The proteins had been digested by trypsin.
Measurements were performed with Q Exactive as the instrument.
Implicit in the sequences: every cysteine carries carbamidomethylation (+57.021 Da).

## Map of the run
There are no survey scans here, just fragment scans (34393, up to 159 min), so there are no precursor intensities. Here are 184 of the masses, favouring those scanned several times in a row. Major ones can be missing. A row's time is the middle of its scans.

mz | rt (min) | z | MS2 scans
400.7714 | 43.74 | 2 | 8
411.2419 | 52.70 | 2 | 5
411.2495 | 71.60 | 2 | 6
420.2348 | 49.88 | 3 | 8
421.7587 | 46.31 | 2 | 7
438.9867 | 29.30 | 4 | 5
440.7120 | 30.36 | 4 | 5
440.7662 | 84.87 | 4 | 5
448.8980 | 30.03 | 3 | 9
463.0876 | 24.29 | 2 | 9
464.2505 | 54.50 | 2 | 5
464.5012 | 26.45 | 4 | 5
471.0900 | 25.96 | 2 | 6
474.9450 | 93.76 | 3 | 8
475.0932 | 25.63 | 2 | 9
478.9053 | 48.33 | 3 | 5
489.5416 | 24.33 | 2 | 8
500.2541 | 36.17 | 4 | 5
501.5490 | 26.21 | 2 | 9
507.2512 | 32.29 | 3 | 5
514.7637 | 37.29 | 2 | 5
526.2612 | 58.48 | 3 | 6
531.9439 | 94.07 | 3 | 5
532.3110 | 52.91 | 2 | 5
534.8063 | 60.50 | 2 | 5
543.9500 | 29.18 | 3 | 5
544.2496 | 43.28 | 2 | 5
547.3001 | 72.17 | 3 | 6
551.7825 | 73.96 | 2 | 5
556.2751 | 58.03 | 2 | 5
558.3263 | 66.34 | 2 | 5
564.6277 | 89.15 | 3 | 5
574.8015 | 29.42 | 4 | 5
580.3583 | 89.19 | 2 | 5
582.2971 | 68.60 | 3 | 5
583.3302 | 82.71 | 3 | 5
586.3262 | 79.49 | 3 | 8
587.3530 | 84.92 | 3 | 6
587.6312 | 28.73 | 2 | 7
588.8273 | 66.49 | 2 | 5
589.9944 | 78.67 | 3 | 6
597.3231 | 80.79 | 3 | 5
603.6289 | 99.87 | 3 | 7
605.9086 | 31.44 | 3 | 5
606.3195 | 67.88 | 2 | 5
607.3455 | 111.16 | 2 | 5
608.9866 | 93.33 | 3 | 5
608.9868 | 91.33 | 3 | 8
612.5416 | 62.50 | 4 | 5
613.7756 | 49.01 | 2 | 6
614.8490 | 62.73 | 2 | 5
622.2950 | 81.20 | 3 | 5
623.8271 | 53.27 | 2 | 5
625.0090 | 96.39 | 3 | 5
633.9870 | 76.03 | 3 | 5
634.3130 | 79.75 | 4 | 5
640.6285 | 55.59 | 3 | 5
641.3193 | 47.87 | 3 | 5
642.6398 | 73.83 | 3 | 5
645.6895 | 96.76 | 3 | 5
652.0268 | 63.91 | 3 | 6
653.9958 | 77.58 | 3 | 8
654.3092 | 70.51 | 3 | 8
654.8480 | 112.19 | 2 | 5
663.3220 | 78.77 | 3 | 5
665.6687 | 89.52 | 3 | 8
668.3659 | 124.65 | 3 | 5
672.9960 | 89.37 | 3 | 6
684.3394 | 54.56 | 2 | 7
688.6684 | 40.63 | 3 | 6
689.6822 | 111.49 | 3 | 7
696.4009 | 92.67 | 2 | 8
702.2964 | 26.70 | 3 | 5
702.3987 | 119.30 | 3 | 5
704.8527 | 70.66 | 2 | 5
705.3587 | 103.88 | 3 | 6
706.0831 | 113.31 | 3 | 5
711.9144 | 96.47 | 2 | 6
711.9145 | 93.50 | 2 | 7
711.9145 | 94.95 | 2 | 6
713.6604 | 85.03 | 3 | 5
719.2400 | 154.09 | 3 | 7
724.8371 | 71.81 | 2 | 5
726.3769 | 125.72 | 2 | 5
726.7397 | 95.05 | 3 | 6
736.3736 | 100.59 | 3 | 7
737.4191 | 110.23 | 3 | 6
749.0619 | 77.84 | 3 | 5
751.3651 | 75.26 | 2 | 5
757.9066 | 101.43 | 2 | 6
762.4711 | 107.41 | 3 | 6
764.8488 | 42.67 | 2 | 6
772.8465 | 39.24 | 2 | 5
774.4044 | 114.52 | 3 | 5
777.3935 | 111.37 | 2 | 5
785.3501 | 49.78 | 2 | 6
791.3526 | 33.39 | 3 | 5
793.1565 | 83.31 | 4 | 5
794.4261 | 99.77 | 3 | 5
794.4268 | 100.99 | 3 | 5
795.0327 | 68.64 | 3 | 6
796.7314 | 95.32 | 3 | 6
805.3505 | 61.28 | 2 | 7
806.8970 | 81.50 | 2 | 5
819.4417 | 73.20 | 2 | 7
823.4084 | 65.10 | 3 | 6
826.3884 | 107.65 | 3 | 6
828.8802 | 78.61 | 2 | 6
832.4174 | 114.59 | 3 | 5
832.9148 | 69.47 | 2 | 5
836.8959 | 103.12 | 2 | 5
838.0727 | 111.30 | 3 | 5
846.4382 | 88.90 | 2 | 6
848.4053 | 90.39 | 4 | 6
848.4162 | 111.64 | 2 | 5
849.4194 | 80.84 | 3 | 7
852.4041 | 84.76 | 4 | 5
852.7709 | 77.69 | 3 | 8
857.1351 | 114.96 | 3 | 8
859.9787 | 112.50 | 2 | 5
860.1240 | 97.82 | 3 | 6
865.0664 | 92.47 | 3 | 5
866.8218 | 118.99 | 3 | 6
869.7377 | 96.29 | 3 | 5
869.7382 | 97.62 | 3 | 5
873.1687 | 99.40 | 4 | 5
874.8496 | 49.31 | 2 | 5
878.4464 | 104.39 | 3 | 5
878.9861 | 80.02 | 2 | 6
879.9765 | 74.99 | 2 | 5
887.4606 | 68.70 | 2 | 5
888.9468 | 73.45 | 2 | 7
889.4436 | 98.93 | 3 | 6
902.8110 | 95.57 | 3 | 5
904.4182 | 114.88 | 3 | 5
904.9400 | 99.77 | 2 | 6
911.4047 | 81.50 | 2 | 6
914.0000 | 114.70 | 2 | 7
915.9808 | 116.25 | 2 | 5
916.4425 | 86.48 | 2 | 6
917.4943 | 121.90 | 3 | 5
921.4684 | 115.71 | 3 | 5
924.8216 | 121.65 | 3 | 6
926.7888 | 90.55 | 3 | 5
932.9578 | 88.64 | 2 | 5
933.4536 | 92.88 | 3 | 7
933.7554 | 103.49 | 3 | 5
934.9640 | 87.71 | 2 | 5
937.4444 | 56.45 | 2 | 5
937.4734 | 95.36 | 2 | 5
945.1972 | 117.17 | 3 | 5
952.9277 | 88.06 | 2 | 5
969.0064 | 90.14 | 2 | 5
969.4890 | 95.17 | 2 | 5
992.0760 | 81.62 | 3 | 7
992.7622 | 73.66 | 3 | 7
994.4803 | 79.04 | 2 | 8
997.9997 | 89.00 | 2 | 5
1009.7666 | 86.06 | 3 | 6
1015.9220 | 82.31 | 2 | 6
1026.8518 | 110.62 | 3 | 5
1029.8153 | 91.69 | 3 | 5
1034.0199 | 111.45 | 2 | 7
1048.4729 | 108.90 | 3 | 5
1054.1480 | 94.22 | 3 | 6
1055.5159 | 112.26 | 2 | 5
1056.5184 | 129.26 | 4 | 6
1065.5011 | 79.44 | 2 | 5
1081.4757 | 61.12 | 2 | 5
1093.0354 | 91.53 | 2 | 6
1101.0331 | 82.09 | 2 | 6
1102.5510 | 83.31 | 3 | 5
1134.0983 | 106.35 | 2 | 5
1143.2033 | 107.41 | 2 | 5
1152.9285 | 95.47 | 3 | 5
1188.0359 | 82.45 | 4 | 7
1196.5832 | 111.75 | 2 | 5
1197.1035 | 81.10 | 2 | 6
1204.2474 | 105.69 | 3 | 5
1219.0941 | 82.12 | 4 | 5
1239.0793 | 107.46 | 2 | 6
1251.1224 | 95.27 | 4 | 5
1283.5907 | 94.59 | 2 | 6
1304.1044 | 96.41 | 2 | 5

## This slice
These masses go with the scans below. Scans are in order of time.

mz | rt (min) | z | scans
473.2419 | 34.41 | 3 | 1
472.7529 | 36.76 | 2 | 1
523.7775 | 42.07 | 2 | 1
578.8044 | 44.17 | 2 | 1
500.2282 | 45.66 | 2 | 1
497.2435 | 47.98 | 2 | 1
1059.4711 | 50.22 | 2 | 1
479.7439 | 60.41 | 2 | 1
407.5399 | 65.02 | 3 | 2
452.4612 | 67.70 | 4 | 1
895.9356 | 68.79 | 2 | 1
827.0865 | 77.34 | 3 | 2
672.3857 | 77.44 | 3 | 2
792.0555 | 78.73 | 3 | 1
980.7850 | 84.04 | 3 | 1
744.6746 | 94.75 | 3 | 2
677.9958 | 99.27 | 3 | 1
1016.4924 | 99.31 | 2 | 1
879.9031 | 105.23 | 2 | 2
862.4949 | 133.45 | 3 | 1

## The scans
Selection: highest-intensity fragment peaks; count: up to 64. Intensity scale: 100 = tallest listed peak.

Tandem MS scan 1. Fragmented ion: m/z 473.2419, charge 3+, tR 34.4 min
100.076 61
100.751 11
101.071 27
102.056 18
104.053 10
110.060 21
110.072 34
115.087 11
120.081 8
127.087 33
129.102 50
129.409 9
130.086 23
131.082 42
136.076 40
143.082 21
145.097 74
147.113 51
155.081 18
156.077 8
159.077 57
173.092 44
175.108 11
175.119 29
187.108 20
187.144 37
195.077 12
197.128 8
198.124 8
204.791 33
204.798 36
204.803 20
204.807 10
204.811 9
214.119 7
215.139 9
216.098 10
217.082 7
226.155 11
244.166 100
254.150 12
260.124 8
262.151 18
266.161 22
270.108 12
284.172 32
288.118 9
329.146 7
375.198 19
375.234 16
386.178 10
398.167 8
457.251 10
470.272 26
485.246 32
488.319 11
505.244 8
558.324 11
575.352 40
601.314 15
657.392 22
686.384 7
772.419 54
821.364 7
Peaks accounted for: {"b2": 159.077, "y1": 147.113, "y1-H2O": 129.102, "a2": 131.082, "immonium H": 110.072, "y2": 284.172, "immonium Q": 101.071, "y4": 470.272, "y1-NH3": 130.086, "y2-H2O": 266.161, "y5": 601.314, "immonium M": 104.053, "b3": 260.124}
Peptide: TGTLTTNQMSVHK [high]
Probable co-eluting peptide: DRNVIETTDAER, 3+, precursor 473.57. Ions: y1 175.119, y3 375.198, b3 386.178, b4 485.246, y7 821.364

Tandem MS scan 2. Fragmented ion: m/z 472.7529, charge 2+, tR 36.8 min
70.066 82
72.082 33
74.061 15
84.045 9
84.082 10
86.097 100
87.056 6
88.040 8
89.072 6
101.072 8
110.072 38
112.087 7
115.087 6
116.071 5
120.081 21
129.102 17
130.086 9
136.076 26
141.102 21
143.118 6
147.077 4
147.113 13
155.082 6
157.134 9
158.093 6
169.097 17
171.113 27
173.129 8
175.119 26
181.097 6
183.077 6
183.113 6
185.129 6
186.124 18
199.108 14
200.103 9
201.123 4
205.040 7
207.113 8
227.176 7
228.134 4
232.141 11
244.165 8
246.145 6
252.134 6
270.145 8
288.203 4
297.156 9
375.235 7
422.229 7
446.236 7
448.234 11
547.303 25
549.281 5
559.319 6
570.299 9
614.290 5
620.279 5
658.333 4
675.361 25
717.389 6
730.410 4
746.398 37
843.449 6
Peaks accounted for: {"immonium L/I": 86.097, "immonium P": 70.066, "y7": 746.398, "immonium V": 72.082, "a2": 171.113, "y1": 175.119, "y4": 547.303, "y6": 675.361, "internal-PA-CO": 141.102, "internal-PA": 169.097, "a1": 74.061, "b2": 199.108, "y3": 448.234, "internal-PAGA": 297.156, "internal-AGA": 200.103, "b3": 270.145, "immonium R-NH3": 112.087, "y8++": 422.229, "b2-H2O": 181.097, "b3-H2O": 252.134, "y1-NH3": 158.093, "y8": 843.449, "y6-NH3": 658.333, "internal-GAV": 228.134}
Peptide: TPAGAVLCR [fairly high]

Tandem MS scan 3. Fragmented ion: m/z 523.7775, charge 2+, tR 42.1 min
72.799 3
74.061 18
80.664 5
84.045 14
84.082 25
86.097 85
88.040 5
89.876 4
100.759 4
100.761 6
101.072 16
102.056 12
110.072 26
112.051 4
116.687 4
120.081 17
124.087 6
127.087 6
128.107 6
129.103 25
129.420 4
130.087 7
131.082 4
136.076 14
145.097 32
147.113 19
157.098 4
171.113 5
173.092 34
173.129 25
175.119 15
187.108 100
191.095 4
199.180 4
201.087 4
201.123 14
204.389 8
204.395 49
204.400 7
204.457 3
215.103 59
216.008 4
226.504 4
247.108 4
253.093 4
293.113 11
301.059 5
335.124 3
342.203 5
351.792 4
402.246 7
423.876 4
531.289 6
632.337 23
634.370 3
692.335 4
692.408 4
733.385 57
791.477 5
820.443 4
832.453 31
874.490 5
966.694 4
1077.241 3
Peaks accounted for: {"a2": 187.108, "immonium L/I": 86.097, "b2": 215.103, "y7": 733.385, "y8": 832.453, "internal-VT-CO": 173.129, "y6": 632.337, "immonium T": 74.061, "y1": 175.119, "immonium E-H2O": 84.045, "internal-VT": 201.123, "immonium E": 102.056, "y4": 402.246, "y5": 531.289, "internal-GL": 171.113, "a1": 88.040}
Peptide: DVVTTEGGLR [high]

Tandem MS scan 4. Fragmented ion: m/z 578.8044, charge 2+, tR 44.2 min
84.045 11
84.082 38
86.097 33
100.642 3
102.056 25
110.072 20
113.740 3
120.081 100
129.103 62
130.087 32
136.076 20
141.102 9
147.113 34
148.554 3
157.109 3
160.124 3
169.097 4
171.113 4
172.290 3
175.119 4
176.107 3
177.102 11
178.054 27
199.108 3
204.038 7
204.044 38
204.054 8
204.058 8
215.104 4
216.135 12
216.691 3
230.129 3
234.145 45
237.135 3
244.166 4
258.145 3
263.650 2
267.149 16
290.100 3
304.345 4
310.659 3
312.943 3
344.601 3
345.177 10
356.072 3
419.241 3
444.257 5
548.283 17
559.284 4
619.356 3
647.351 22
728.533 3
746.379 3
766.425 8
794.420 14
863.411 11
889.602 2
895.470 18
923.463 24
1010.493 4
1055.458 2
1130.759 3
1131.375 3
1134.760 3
Peaks accounted for: {"immonium F": 120.081, "y1-H2O": 129.103, "y2": 234.145, "immonium K-NH3": 84.082, "y1": 147.113, "y1-NH3": 130.087, "immonium E": 102.056, "b7": 923.463, "b5": 647.351, "immonium Y": 136.076, "a7": 895.470, "b4": 548.283, "b6": 794.420, "y2-H2O": 216.135, "immonium E-H2O": 84.045, "y3-H2O": 345.177, "a6": 766.425, "b8": 1010.493, "b3": 419.241, "a5": 619.356}
Peptide: RYVEVFESK [high]

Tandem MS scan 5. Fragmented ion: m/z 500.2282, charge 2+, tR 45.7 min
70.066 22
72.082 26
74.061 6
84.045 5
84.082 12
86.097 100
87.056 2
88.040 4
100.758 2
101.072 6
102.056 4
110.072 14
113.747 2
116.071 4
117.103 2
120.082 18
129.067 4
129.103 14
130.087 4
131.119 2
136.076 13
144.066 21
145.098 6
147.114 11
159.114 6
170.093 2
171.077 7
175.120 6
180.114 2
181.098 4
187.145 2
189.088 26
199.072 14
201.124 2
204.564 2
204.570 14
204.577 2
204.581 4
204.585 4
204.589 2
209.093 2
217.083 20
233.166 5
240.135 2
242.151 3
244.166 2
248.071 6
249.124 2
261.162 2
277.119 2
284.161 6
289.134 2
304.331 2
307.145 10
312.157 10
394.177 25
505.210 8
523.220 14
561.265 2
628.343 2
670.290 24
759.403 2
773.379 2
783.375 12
Peaks accounted for: {"immonium L/I": 86.097, "a2": 189.088, "y3": 394.177, "y5": 670.290, "b2": 217.083, "immonium F": 120.082, "y1-H2O": 129.103, "y4": 523.220, "b2-H2O": 199.072, "immonium K-NH3": 84.082, "y6": 783.375, "y1": 147.114, "b3-H2O": 312.157, "y2": 307.145, "y4-H2O": 505.210, "immonium T": 74.061, "internal-SC": 248.071, "internal-LF-CO": 233.166, "immonium E-H2O": 84.045, "y1-NH3": 130.087, "immonium E": 102.056, "a1": 88.040, "internal-FE": 277.119, "internal-FE-CO": 249.124, "internal-LF": 261.162, "y2-H2O": 289.134}
Peptide: DTLFESCK [high]

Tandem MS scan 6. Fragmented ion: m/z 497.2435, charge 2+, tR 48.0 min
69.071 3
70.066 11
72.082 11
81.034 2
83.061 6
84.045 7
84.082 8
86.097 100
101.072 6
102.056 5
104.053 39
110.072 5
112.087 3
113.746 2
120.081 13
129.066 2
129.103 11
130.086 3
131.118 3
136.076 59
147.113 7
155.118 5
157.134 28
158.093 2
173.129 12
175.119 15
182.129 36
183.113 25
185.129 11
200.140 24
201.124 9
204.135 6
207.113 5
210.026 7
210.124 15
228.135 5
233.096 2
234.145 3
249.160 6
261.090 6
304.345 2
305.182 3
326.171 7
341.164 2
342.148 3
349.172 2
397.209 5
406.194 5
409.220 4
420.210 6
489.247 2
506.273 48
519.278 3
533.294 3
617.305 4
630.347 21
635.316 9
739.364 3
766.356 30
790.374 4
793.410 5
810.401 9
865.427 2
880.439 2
Peaks accounted for: {"y4": 506.273, "immonium M": 104.053, "y6": 766.356, "a2": 200.140, "b2-H2O": 210.124, "y1": 175.119, "immonium F": 120.081, "immonium P": 70.066, "immonium V": 72.082, "y5": 635.316, "immonium E-H2O": 84.045, "a1": 101.072, "immonium E": 102.056, "b2": 228.135, "y5-H2O": 617.305, "y3": 409.220, "immonium R-NH3": 112.087, "b3-NH3": 342.148, "y1-NH3": 158.093, "y7": 865.427, "y4-NH3": 489.247, "b3-H2O": 341.164}
Peptide: QVMEPSFR [high]

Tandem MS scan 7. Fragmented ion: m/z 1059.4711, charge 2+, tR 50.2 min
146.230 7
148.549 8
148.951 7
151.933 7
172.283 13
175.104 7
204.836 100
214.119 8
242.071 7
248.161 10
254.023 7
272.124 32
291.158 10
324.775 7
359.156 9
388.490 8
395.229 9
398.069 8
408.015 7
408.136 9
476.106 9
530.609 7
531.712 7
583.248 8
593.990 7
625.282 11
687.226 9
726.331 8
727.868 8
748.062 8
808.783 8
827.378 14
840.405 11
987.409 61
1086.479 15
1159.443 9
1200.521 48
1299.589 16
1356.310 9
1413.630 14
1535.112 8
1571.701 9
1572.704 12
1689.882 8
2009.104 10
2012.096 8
Peaks accounted for: {"y8": 987.409, "y10": 1200.521, "b3": 272.124, "y11": 1299.589, "y9": 1086.479, "y12": 1413.630, "y7": 827.378, "y14 iso1": 1572.704, "y5": 625.282, "y2": 248.161, "y3": 395.229, "b4": 359.156, "y14": 1571.701, "y6": 726.331, "internal-NV": 214.119}
Peptide: AAESSTGTNVNVCTTDDFTK [high]

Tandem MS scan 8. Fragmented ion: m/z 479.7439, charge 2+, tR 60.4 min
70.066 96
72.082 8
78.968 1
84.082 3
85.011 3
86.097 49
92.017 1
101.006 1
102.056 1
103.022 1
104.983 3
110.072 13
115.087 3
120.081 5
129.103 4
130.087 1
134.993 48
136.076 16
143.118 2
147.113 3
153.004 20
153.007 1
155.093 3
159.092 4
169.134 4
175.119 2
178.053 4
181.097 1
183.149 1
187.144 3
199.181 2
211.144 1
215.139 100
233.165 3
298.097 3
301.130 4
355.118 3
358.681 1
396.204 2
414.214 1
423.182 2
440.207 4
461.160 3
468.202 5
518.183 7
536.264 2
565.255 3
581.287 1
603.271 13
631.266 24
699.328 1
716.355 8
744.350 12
Peaks accounted for: none
Peptide: no peptide assigned

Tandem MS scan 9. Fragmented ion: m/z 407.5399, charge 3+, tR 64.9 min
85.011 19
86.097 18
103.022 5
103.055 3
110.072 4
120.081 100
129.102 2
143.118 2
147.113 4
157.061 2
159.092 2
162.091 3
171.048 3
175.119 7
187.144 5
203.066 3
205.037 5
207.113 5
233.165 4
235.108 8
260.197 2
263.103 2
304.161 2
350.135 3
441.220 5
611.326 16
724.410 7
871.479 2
Peaks accounted for: {"immonium F": 120.081, "immonium L/I": 86.097, "y5": 611.326, "b2": 235.108, "y1": 175.119, "y6": 724.410, "a2": 207.113, "y3": 441.220, "immonium H": 110.072, "internal-SD": 203.066, "b3": 350.135, "y7": 871.479, "internal-DF": 263.103, "y2": 304.161}
Peptide: FSDFLGLHER [high]

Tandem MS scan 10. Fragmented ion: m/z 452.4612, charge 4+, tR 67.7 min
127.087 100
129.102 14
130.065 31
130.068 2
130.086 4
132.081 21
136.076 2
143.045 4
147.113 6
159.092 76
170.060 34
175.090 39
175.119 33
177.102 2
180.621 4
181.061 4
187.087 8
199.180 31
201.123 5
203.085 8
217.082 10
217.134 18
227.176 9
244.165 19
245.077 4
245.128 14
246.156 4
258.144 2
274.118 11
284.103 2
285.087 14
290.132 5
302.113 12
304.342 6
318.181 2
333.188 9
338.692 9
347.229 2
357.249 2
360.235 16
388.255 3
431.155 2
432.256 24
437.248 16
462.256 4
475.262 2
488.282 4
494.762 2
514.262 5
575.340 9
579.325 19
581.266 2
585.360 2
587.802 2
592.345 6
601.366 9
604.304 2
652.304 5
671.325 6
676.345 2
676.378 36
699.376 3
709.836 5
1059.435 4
Peaks accounted for: {"y4+++": 159.092, "a2": 175.090, "y1": 175.119, "y3": 360.235, "y7++": 437.248, "b2": 203.085, "internal-DLRE": 514.262, "y11++": 709.836, "y3++": 180.621, "y8++": 494.762, "y9++": 587.802, "internal-WDE": 431.155, "y4": 475.262, "y5": 604.304}
Peptide: AMWDEWDLREDGKR [high]

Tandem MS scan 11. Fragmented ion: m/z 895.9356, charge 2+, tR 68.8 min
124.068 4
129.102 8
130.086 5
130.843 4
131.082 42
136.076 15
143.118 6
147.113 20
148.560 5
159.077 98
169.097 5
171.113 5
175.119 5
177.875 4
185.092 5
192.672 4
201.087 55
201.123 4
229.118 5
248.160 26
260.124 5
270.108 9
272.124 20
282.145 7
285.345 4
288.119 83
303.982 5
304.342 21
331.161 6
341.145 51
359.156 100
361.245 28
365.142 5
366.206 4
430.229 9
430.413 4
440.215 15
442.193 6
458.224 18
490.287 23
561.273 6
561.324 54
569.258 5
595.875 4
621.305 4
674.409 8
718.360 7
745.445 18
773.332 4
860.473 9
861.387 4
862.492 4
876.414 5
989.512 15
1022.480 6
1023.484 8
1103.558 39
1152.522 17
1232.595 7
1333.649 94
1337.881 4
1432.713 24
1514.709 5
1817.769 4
Peaks accounted for: {"b4": 359.156, "b2": 159.077, "y12": 1333.649, "b3": 288.119, "internal-AE": 201.087, "y5": 561.324, "b4-H2O": 341.145, "a2": 131.082, "y10": 1103.558, "y3": 361.245, "y2": 248.160, "y13": 1432.713, "y4": 490.287, "internal-AEA": 272.124, "y1": 147.113, "b5": 458.224, "y7": 745.445, "y9": 989.512, "b5-H2O": 440.215, "y8": 860.473, "a5": 430.229, "b3-H2O": 270.108, "y6": 674.409, "y1-H2O": 129.102, "y11": 1232.595, "internal-AV-CO": 143.118, "a4": 331.161, "y1-NH3": 130.086, "internal-AV": 171.113, "a3": 260.124, "internal-VT": 201.123}
Peptide: SAEAVTENEDAIAELTK [high]

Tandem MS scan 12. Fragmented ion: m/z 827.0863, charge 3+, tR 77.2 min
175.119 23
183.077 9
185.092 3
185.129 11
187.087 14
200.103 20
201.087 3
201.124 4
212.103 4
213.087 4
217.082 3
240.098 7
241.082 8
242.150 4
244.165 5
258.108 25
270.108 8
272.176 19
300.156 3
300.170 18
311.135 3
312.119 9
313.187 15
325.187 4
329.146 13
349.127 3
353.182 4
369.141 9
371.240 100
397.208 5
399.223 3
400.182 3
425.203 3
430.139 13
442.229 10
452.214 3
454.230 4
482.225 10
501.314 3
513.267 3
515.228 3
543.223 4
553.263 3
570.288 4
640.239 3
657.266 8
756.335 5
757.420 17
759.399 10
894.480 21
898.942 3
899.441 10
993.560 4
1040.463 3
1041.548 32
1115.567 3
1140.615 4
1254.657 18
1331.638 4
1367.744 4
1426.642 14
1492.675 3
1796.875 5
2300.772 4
Peaks accounted for: {"y3": 371.240, "y9": 1041.548, "internal-QE": 258.108, "y1": 175.119, "y8": 894.480, "internal-AQ": 200.103, "y11": 1254.657, "y7": 757.420, "b3": 313.187, "internal-PDGC": 430.139, "internal-AQE": 329.146, "b2": 185.129, "b4": 442.229, "internal-EA-H2O": 183.077, "internal-PDG": 270.108, "internal-PDGCIN": 657.266, "internal-QE-H2O": 240.098, "y16": 1796.875, "b6": 570.288, "internal-AGI": 242.150, "y12": 1367.744, "internal-PDGCI": 543.223, "y10": 1140.615, "internal-PD": 213.087, "b4-NH3": 425.203, "y16++": 898.942, "internal-AQE-H2O": 311.135, "internal-PD-CO": 185.092, "b5": 513.267, "internal-EA": 201.087, "internal-AQEA": 400.182, "b6-NH3": 553.263}
Peptide: LAQEAGIPDGCINVFHGTIDPVR [high]

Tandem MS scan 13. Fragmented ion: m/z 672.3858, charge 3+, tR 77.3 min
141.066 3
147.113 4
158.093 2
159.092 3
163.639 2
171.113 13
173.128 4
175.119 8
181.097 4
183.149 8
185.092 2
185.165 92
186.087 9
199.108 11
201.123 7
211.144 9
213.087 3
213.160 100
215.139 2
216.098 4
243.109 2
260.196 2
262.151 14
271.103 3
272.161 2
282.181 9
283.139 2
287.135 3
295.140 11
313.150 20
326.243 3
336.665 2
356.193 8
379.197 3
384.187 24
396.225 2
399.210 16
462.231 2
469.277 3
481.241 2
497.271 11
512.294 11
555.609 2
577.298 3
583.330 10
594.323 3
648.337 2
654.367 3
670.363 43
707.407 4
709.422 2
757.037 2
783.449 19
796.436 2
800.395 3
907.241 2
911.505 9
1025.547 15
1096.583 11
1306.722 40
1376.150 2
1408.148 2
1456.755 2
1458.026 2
Peaks accounted for: {"b2": 213.160, "a2": 185.165, "y6": 670.363, "y12": 1306.722, "internal-PTNA": 384.187, "internal-PTN": 313.150, "y7": 783.449, "y3": 399.210, "y9": 1025.547, "y2": 262.151, "internal-PT-CO": 171.113, "y4": 512.294, "internal-PTN-H2O": 295.140, "y10": 1096.583, "internal-PT": 199.108, "y5": 583.330, "internal-APL": 282.181, "internal-LP": 211.144, "y8": 911.505, "internal-NA": 186.087, "internal-LP-CO": 183.149, "y1": 175.119, "internal-NQL": 356.193, "internal-LS": 201.123, "internal-TN": 216.098, "internal-PT-H2O": 181.097, "internal-LS-CO": 173.128, "internal-PTNAPL": 594.323, "b3": 326.243, "internal-TNA": 287.135, "internal-PTNAP": 481.241, "y1-NH3": 158.093, "internal-NAPL": 396.225, "internal-LSA": 272.161, "b7": 709.422, "internal-NAP": 283.139, "internal-NQ": 243.109}
Peptide: IVLPTNAPLANQLSALHSR [high]

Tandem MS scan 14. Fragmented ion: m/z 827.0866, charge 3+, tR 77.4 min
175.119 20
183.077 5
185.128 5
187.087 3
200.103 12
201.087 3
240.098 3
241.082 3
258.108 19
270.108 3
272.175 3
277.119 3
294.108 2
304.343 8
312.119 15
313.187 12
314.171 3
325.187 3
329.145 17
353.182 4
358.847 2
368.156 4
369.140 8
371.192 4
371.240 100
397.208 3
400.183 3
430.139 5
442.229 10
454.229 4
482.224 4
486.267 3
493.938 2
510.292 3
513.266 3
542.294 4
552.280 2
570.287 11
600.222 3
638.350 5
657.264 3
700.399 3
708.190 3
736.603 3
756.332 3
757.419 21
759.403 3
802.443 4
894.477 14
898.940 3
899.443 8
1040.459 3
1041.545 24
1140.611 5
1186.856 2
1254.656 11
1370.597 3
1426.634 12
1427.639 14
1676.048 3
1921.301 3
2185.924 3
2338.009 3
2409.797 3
Same precursor as scan 12 and at about the same time. Shared peaks include that scan's y1, y3, y7, y8, y9, y10, y11 and y16++.
Peaks accounted for: {"y3": 371.240, "y9": 1041.545, "y7": 757.419, "y1": 175.119, "internal-QE": 258.108, "internal-AQE": 329.145, "y8": 894.477, "b3": 313.187, "internal-AQ": 200.103, "y11": 1254.656, "b6": 570.287, "b4": 442.229, "b2": 185.128, "y10": 1140.611, "internal-PDGC": 430.139, "internal-EA-H2O": 183.077, "internal-EAGI": 371.192, "a6": 542.294, "y4": 486.267, "internal-QE-H2O": 240.098, "internal-PDG": 270.108, "internal-EA": 201.087, "y6": 700.399, "y16++": 898.940, "internal-PDGCIN": 657.264, "internal-AQEA": 400.183, "b5": 513.266, "b6-H2O": 552.280}
Peptide: LAQEAGIPDGCINVFHGTIDPVR [high]

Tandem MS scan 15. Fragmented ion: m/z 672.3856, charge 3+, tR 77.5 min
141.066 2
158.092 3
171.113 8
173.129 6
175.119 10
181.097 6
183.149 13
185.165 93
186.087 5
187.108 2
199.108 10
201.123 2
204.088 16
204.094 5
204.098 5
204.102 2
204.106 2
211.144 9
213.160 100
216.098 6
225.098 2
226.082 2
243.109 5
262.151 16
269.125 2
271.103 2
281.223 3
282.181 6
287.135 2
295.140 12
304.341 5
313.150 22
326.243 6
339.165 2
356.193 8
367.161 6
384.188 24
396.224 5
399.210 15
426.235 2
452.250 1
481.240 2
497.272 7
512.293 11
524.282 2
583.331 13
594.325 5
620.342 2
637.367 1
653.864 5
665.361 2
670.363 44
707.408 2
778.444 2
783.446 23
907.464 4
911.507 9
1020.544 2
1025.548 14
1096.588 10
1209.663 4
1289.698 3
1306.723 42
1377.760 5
The same precursor as scan 13 and at about the same time. The peaks in common include that scan's y4, y5, y6, y7, y8, y9, y10 and y12.
Peaks accounted for: {"b2": 213.160, "a2": 185.165, "y6": 670.363, "y12": 1306.723, "internal-PTNA": 384.188, "y7": 783.446, "internal-PTN": 313.150, "y2": 262.151, "y3": 399.210, "y9": 1025.548, "internal-LP-CO": 183.149, "y5": 583.331, "internal-PTN-H2O": 295.140, "y4": 512.293, "internal-PT": 199.108, "y10": 1096.588, "y1": 175.119, "internal-LP": 211.144, "y8": 911.507, "internal-NQL": 356.193, "internal-PT-CO": 171.113, "internal-LS-CO": 173.129, "internal-APL": 282.181, "b3": 326.243, "internal-TN": 216.098, "internal-PT-H2O": 181.097, "internal-NQ": 243.109, "internal-NAPL": 396.224, "internal-PTNAPL": 594.325, "y12++": 653.864, "internal-NA": 186.087, "y13": 1377.760, "y11": 1209.663, "y1-NH3": 158.092, "y12-NH3": 1289.698, "internal-PTNAP": 481.240, "internal-TNA": 287.135, "internal-LS": 201.123, "internal-PLANQ": 524.282, "internal-LPTN": 426.235, "internal-TNA-H2O": 269.125, "internal-HS": 225.098, "internal-PLANQL": 637.367}
Peptide: IVLPTNAPLANQLSALHSR [high]

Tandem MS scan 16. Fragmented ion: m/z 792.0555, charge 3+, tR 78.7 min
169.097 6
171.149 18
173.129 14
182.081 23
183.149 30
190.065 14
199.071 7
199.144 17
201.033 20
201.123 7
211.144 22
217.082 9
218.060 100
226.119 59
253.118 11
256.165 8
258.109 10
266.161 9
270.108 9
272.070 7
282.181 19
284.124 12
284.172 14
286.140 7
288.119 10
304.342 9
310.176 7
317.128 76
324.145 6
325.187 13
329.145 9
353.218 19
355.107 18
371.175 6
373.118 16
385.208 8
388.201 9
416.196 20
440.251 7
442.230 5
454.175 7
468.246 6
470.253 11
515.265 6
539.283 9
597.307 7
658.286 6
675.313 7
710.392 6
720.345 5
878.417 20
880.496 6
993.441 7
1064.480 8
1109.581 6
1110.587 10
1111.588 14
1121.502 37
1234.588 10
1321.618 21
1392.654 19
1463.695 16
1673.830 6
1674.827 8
Peaks accounted for: {"b2": 218.060, "b3": 317.128, "y10": 1121.502, "internal-PI-CO": 183.149, "internal-PI": 211.144, "y12": 1321.618, "b4": 416.196, "y7": 878.417, "y13": 1392.654, "internal-PIA": 282.181, "internal-PIAA": 353.218, "internal-VV-CO": 171.149, "internal-VV": 199.144, "y14": 1463.695, "y2": 284.172, "internal-SL-CO": 173.129, "a2": 190.065, "internal-GEP": 284.124, "y3": 470.253, "y11": 1234.588, "y2-H2O": 266.161, "a4": 388.201, "internal-VVG": 256.165, "y9": 1064.480, "y16 iso1": 1674.827, "internal-VVGE": 385.208, "y8": 993.441, "internal-VGE": 286.140, "internal-PIAAS": 440.251, "internal-SL": 201.123, "y16": 1673.830, "internal-WH": 324.145, "b5": 515.265, "y5": 720.345}
Peptide: GCVVVGEPIAASLGADGTSYWHK [high]

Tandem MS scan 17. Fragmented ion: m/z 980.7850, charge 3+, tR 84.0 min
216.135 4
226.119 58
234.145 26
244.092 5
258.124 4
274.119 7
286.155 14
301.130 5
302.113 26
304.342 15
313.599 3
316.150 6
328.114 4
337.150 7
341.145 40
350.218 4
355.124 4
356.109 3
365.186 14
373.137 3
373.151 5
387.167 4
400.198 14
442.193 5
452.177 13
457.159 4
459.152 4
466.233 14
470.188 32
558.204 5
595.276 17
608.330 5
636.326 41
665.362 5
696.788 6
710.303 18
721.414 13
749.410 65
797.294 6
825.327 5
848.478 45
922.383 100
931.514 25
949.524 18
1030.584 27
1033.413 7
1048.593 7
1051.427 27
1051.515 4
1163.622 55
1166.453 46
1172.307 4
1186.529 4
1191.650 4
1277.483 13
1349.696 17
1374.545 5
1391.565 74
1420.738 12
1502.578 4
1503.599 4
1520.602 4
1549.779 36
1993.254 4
Peaks accounted for: {"y8": 922.383, "y12": 1391.565, "b6": 749.410, "internal-PQ": 226.119, "b10": 1163.622, "y10": 1166.453, "b7": 848.478, "b5": 636.326, "internal-PQD": 341.145, "b13": 1549.779, "internal-EPQD": 470.188, "b9-H2O": 1030.584, "y9": 1051.427, "internal-DW": 302.113, "y2": 234.145, "b8-H2O": 931.514, "y6": 710.303, "b8": 949.524, "y5": 595.276, "b11": 1349.696, "b3": 400.198, "y3": 365.186, "b2": 286.155, "y4": 466.233, "a6": 721.414, "y11-NH3": 1277.483, "b12": 1420.738, "y9-H2O": 1033.413, "b9": 1048.593, "internal-DW-CO": 274.119, "internal-TVD": 316.150, "internal-DWA": 373.151, "internal-QD": 244.092, "internal-PDDET": 558.204, "a5": 608.330, "y12-NH3": 1374.545, "internal-WN": 301.130, "y7": 825.327, "internal-VHI": 350.218, "internal-DEPD": 457.159, "internal-WAE": 387.167, "y13": 1520.602, "internal-QDE-H2O": 355.124, "internal-WA": 258.124, "y2-H2O": 216.135, "internal-PDD": 328.114, "internal-QDE": 373.137}
Peptide: VWNVHIVTVDWAEPQDEPDDETMSK [high]

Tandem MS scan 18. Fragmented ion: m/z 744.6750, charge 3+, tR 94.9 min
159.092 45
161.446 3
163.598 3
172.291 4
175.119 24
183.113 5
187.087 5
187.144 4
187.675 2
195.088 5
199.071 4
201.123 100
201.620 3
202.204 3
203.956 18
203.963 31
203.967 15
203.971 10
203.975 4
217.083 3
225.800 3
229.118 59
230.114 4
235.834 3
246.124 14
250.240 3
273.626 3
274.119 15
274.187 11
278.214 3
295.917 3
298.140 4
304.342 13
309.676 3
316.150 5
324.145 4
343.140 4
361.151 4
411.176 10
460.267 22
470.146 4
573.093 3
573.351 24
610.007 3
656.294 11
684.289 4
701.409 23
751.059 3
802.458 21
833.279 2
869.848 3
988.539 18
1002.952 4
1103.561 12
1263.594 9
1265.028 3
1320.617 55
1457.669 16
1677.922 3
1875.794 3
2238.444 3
Peaks accounted for: {"a2": 201.123, "b2": 229.118, "y10": 1320.617, "immonium W": 159.092, "y4": 573.351, "y1": 175.119, "y5": 701.409, "y3": 460.267, "y6": 802.458, "y7": 988.539, "y11": 1457.669, "internal-SW": 274.119, "internal-SW-CO": 246.124, "y8": 1103.561, "y2": 274.187, "internal-SWH": 411.176, "y9": 1263.594, "internal-HG": 195.088, "b3": 316.150, "internal-HGCD": 470.146, "b3-H2O": 298.140, "internal-WH": 324.145, "internal-ES-H2O": 199.071, "internal-SWS": 361.151, "internal-TQ": 230.114, "internal-SWS-H2O": 343.140, "internal-ES": 217.083}
Peptide: VESWSWHGCDWTQLWVR [high]

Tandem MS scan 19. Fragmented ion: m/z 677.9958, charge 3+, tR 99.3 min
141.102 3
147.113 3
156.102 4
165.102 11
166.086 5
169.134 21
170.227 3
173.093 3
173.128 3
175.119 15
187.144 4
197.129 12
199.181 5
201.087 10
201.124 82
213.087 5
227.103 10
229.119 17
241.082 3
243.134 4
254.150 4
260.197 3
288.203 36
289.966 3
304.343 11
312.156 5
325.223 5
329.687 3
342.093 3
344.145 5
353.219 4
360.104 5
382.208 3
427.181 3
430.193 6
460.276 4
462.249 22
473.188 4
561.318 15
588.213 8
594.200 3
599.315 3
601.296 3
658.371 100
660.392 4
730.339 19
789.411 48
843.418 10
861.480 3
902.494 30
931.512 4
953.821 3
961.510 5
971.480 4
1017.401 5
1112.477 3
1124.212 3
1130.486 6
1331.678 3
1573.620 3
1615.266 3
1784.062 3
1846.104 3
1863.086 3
Peaks accounted for: {"y6": 658.371, "a2": 201.124, "y7": 789.411, "y8": 902.494, "y4": 462.249, "internal-PV-CO": 169.134, "b2": 229.119, "y1": 175.119, "y5": 561.318, "internal-PV": 197.129, "b5": 588.213, "b10": 1130.486, "internal-IDSN": 430.193, "internal-DDI": 344.145, "b9": 1017.401, "internal-EDD": 360.104, "internal-PVGV": 353.219, "internal-IE": 243.134, "internal-PVG": 254.150, "b4": 473.188, "y12": 1331.678, "internal-EDD-H2O": 342.093, "y6++": 329.687, "b10-H2O": 1112.477}
Peptide: DIEDDIDSNLLMPVGVMR [high]

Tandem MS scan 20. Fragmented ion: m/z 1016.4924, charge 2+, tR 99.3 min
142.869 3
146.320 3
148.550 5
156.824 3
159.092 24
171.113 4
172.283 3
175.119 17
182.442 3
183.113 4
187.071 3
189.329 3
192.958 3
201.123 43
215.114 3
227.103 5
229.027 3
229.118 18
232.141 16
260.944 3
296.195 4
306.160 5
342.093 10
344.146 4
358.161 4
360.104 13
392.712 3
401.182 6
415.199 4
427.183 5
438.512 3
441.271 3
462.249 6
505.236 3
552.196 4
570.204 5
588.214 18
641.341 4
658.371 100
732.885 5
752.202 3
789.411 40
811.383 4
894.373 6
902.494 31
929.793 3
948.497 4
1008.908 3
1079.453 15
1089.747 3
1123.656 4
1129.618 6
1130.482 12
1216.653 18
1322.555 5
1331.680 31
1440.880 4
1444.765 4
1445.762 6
The same neutral mass as scan 19, at another charge and at about the same time. The peaks in common include scan 19's b5, b10, y1, y4, y6, y7, y8 and y12.
Peaks accounted for: {"y6": 658.371, "a2": 201.123, "y7": 789.411, "y12": 1331.680, "y8": 902.494, "y11": 1216.653, "b2": 229.118, "b5": 588.214, "y1": 175.119, "internal-EDD": 360.104, "b10": 1130.482, "internal-EDD-H2O": 342.093, "y4": 462.249, "y10": 1129.618, "y13 iso1": 1445.762, "b5-H2O": 570.204, "y2": 306.160, "y13": 1444.765, "internal-DDI": 344.146, "b3": 358.161, "y6-NH3": 641.341}
Peptide: DIEDDIDSNLLMPVGVMR [high]

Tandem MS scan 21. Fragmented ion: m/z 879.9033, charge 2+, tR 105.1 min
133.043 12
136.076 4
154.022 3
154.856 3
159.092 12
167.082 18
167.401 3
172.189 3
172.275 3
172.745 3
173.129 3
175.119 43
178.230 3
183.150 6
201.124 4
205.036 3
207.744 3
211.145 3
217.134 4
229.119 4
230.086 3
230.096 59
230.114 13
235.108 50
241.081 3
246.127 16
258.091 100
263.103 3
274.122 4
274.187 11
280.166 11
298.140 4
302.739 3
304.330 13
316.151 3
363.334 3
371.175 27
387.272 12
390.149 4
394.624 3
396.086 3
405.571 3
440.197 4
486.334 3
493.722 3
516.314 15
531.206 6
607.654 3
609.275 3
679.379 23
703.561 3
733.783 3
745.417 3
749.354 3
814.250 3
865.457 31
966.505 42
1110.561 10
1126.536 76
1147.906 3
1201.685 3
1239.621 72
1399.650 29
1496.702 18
Peaks accounted for: {"internal-PC": 258.091, "y8": 1126.536, "y9": 1239.621, "internal-PC-CO": 230.096, "a2": 235.108, "y1": 175.119, "y7": 966.505, "y6": 865.457, "y10": 1399.650, "internal-PCL": 371.175, "y5": 679.379, "y11": 1496.702, "internal-CL-CO": 246.127, "y4": 516.314, "y3": 387.272, "immonium C(cam)": 133.043, "immonium W": 159.092, "y2": 274.187, "internal-PCLC": 531.206, "internal-CL": 274.122, "immonium Y": 136.076, "b2": 263.103}
Peptide: DFPCLCTWYELVR [high]

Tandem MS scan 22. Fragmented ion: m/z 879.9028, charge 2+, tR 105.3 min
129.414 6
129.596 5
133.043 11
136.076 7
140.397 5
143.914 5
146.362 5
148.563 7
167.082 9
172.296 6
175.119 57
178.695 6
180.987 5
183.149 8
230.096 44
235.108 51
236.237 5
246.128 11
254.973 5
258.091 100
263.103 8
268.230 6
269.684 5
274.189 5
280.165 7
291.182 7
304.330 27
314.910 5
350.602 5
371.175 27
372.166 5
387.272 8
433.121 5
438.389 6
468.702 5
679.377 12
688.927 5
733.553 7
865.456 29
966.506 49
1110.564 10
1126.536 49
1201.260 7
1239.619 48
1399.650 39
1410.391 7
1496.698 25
Same precursor as scan 21 and at about the same time. Shared peaks include scan 21's y3, y5, y6, y7, y8, y9, y10 and y11.
Peaks accounted for: {"internal-PC": 258.091, "y1": 175.119, "a2": 235.108, "y8": 1126.536, "y7": 966.506, "y9": 1239.619, "internal-PC-CO": 230.096, "y10": 1399.650, "y6": 865.456, "internal-PCL": 371.175, "y11": 1496.698, "y5": 679.377, "immonium C(cam)": 133.043, "y3": 387.272, "b2": 263.103, "immonium Y": 136.076, "y2": 274.189}
Peptide: DFPCLCTWYELVR [high]

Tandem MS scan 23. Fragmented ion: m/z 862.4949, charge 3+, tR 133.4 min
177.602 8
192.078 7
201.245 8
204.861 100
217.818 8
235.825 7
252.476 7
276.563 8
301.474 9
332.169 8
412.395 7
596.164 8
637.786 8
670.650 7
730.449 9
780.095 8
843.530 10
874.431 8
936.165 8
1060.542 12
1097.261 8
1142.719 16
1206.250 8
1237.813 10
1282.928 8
Peaks accounted for: {"y10": 1142.719, "b10": 1060.542, "y7": 843.530, "y6": 730.449}
Peptide: DAQLHPDVALVNGISVLLTLLEVR [low]

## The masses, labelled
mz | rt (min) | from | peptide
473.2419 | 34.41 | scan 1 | TGTLTTNQMSVHK
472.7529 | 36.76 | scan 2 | TPAGAVLCR
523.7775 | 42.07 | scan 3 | DVVTTEGGLR
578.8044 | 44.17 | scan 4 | RYVEVFESK
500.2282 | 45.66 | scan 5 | DTLFESCK
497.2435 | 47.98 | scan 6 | QVMEPSFR
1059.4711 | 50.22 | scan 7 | AAESSTGTNVNVCTTDDFTK
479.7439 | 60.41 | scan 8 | unknown
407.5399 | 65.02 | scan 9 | FSDFLGLHER
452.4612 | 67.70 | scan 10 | AMWDEWDLREDGKR
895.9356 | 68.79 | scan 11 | SAEAVTENEDAIAELTK
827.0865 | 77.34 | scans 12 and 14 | LAQEAGIPDGCINVFHGTIDPVR
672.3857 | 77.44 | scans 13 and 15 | IVLPTNAPLANQLSALHSR
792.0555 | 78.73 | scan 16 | GCVVVGEPIAASLGADGTSYWHK
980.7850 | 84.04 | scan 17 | VWNVHIVTVDWAEPQDEPDDETMSK
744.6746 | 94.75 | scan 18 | VESWSWHGCDWTQLWVR
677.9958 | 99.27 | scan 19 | DIEDDIDSNLLMPVGVMR
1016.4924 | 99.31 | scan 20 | DIEDDIDSNLLMPVGVMR
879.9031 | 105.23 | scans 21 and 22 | DFPCLCTWYELVR
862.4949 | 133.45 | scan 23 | DAQLHPDVALVNGISVLLTLLEVR (uncertain)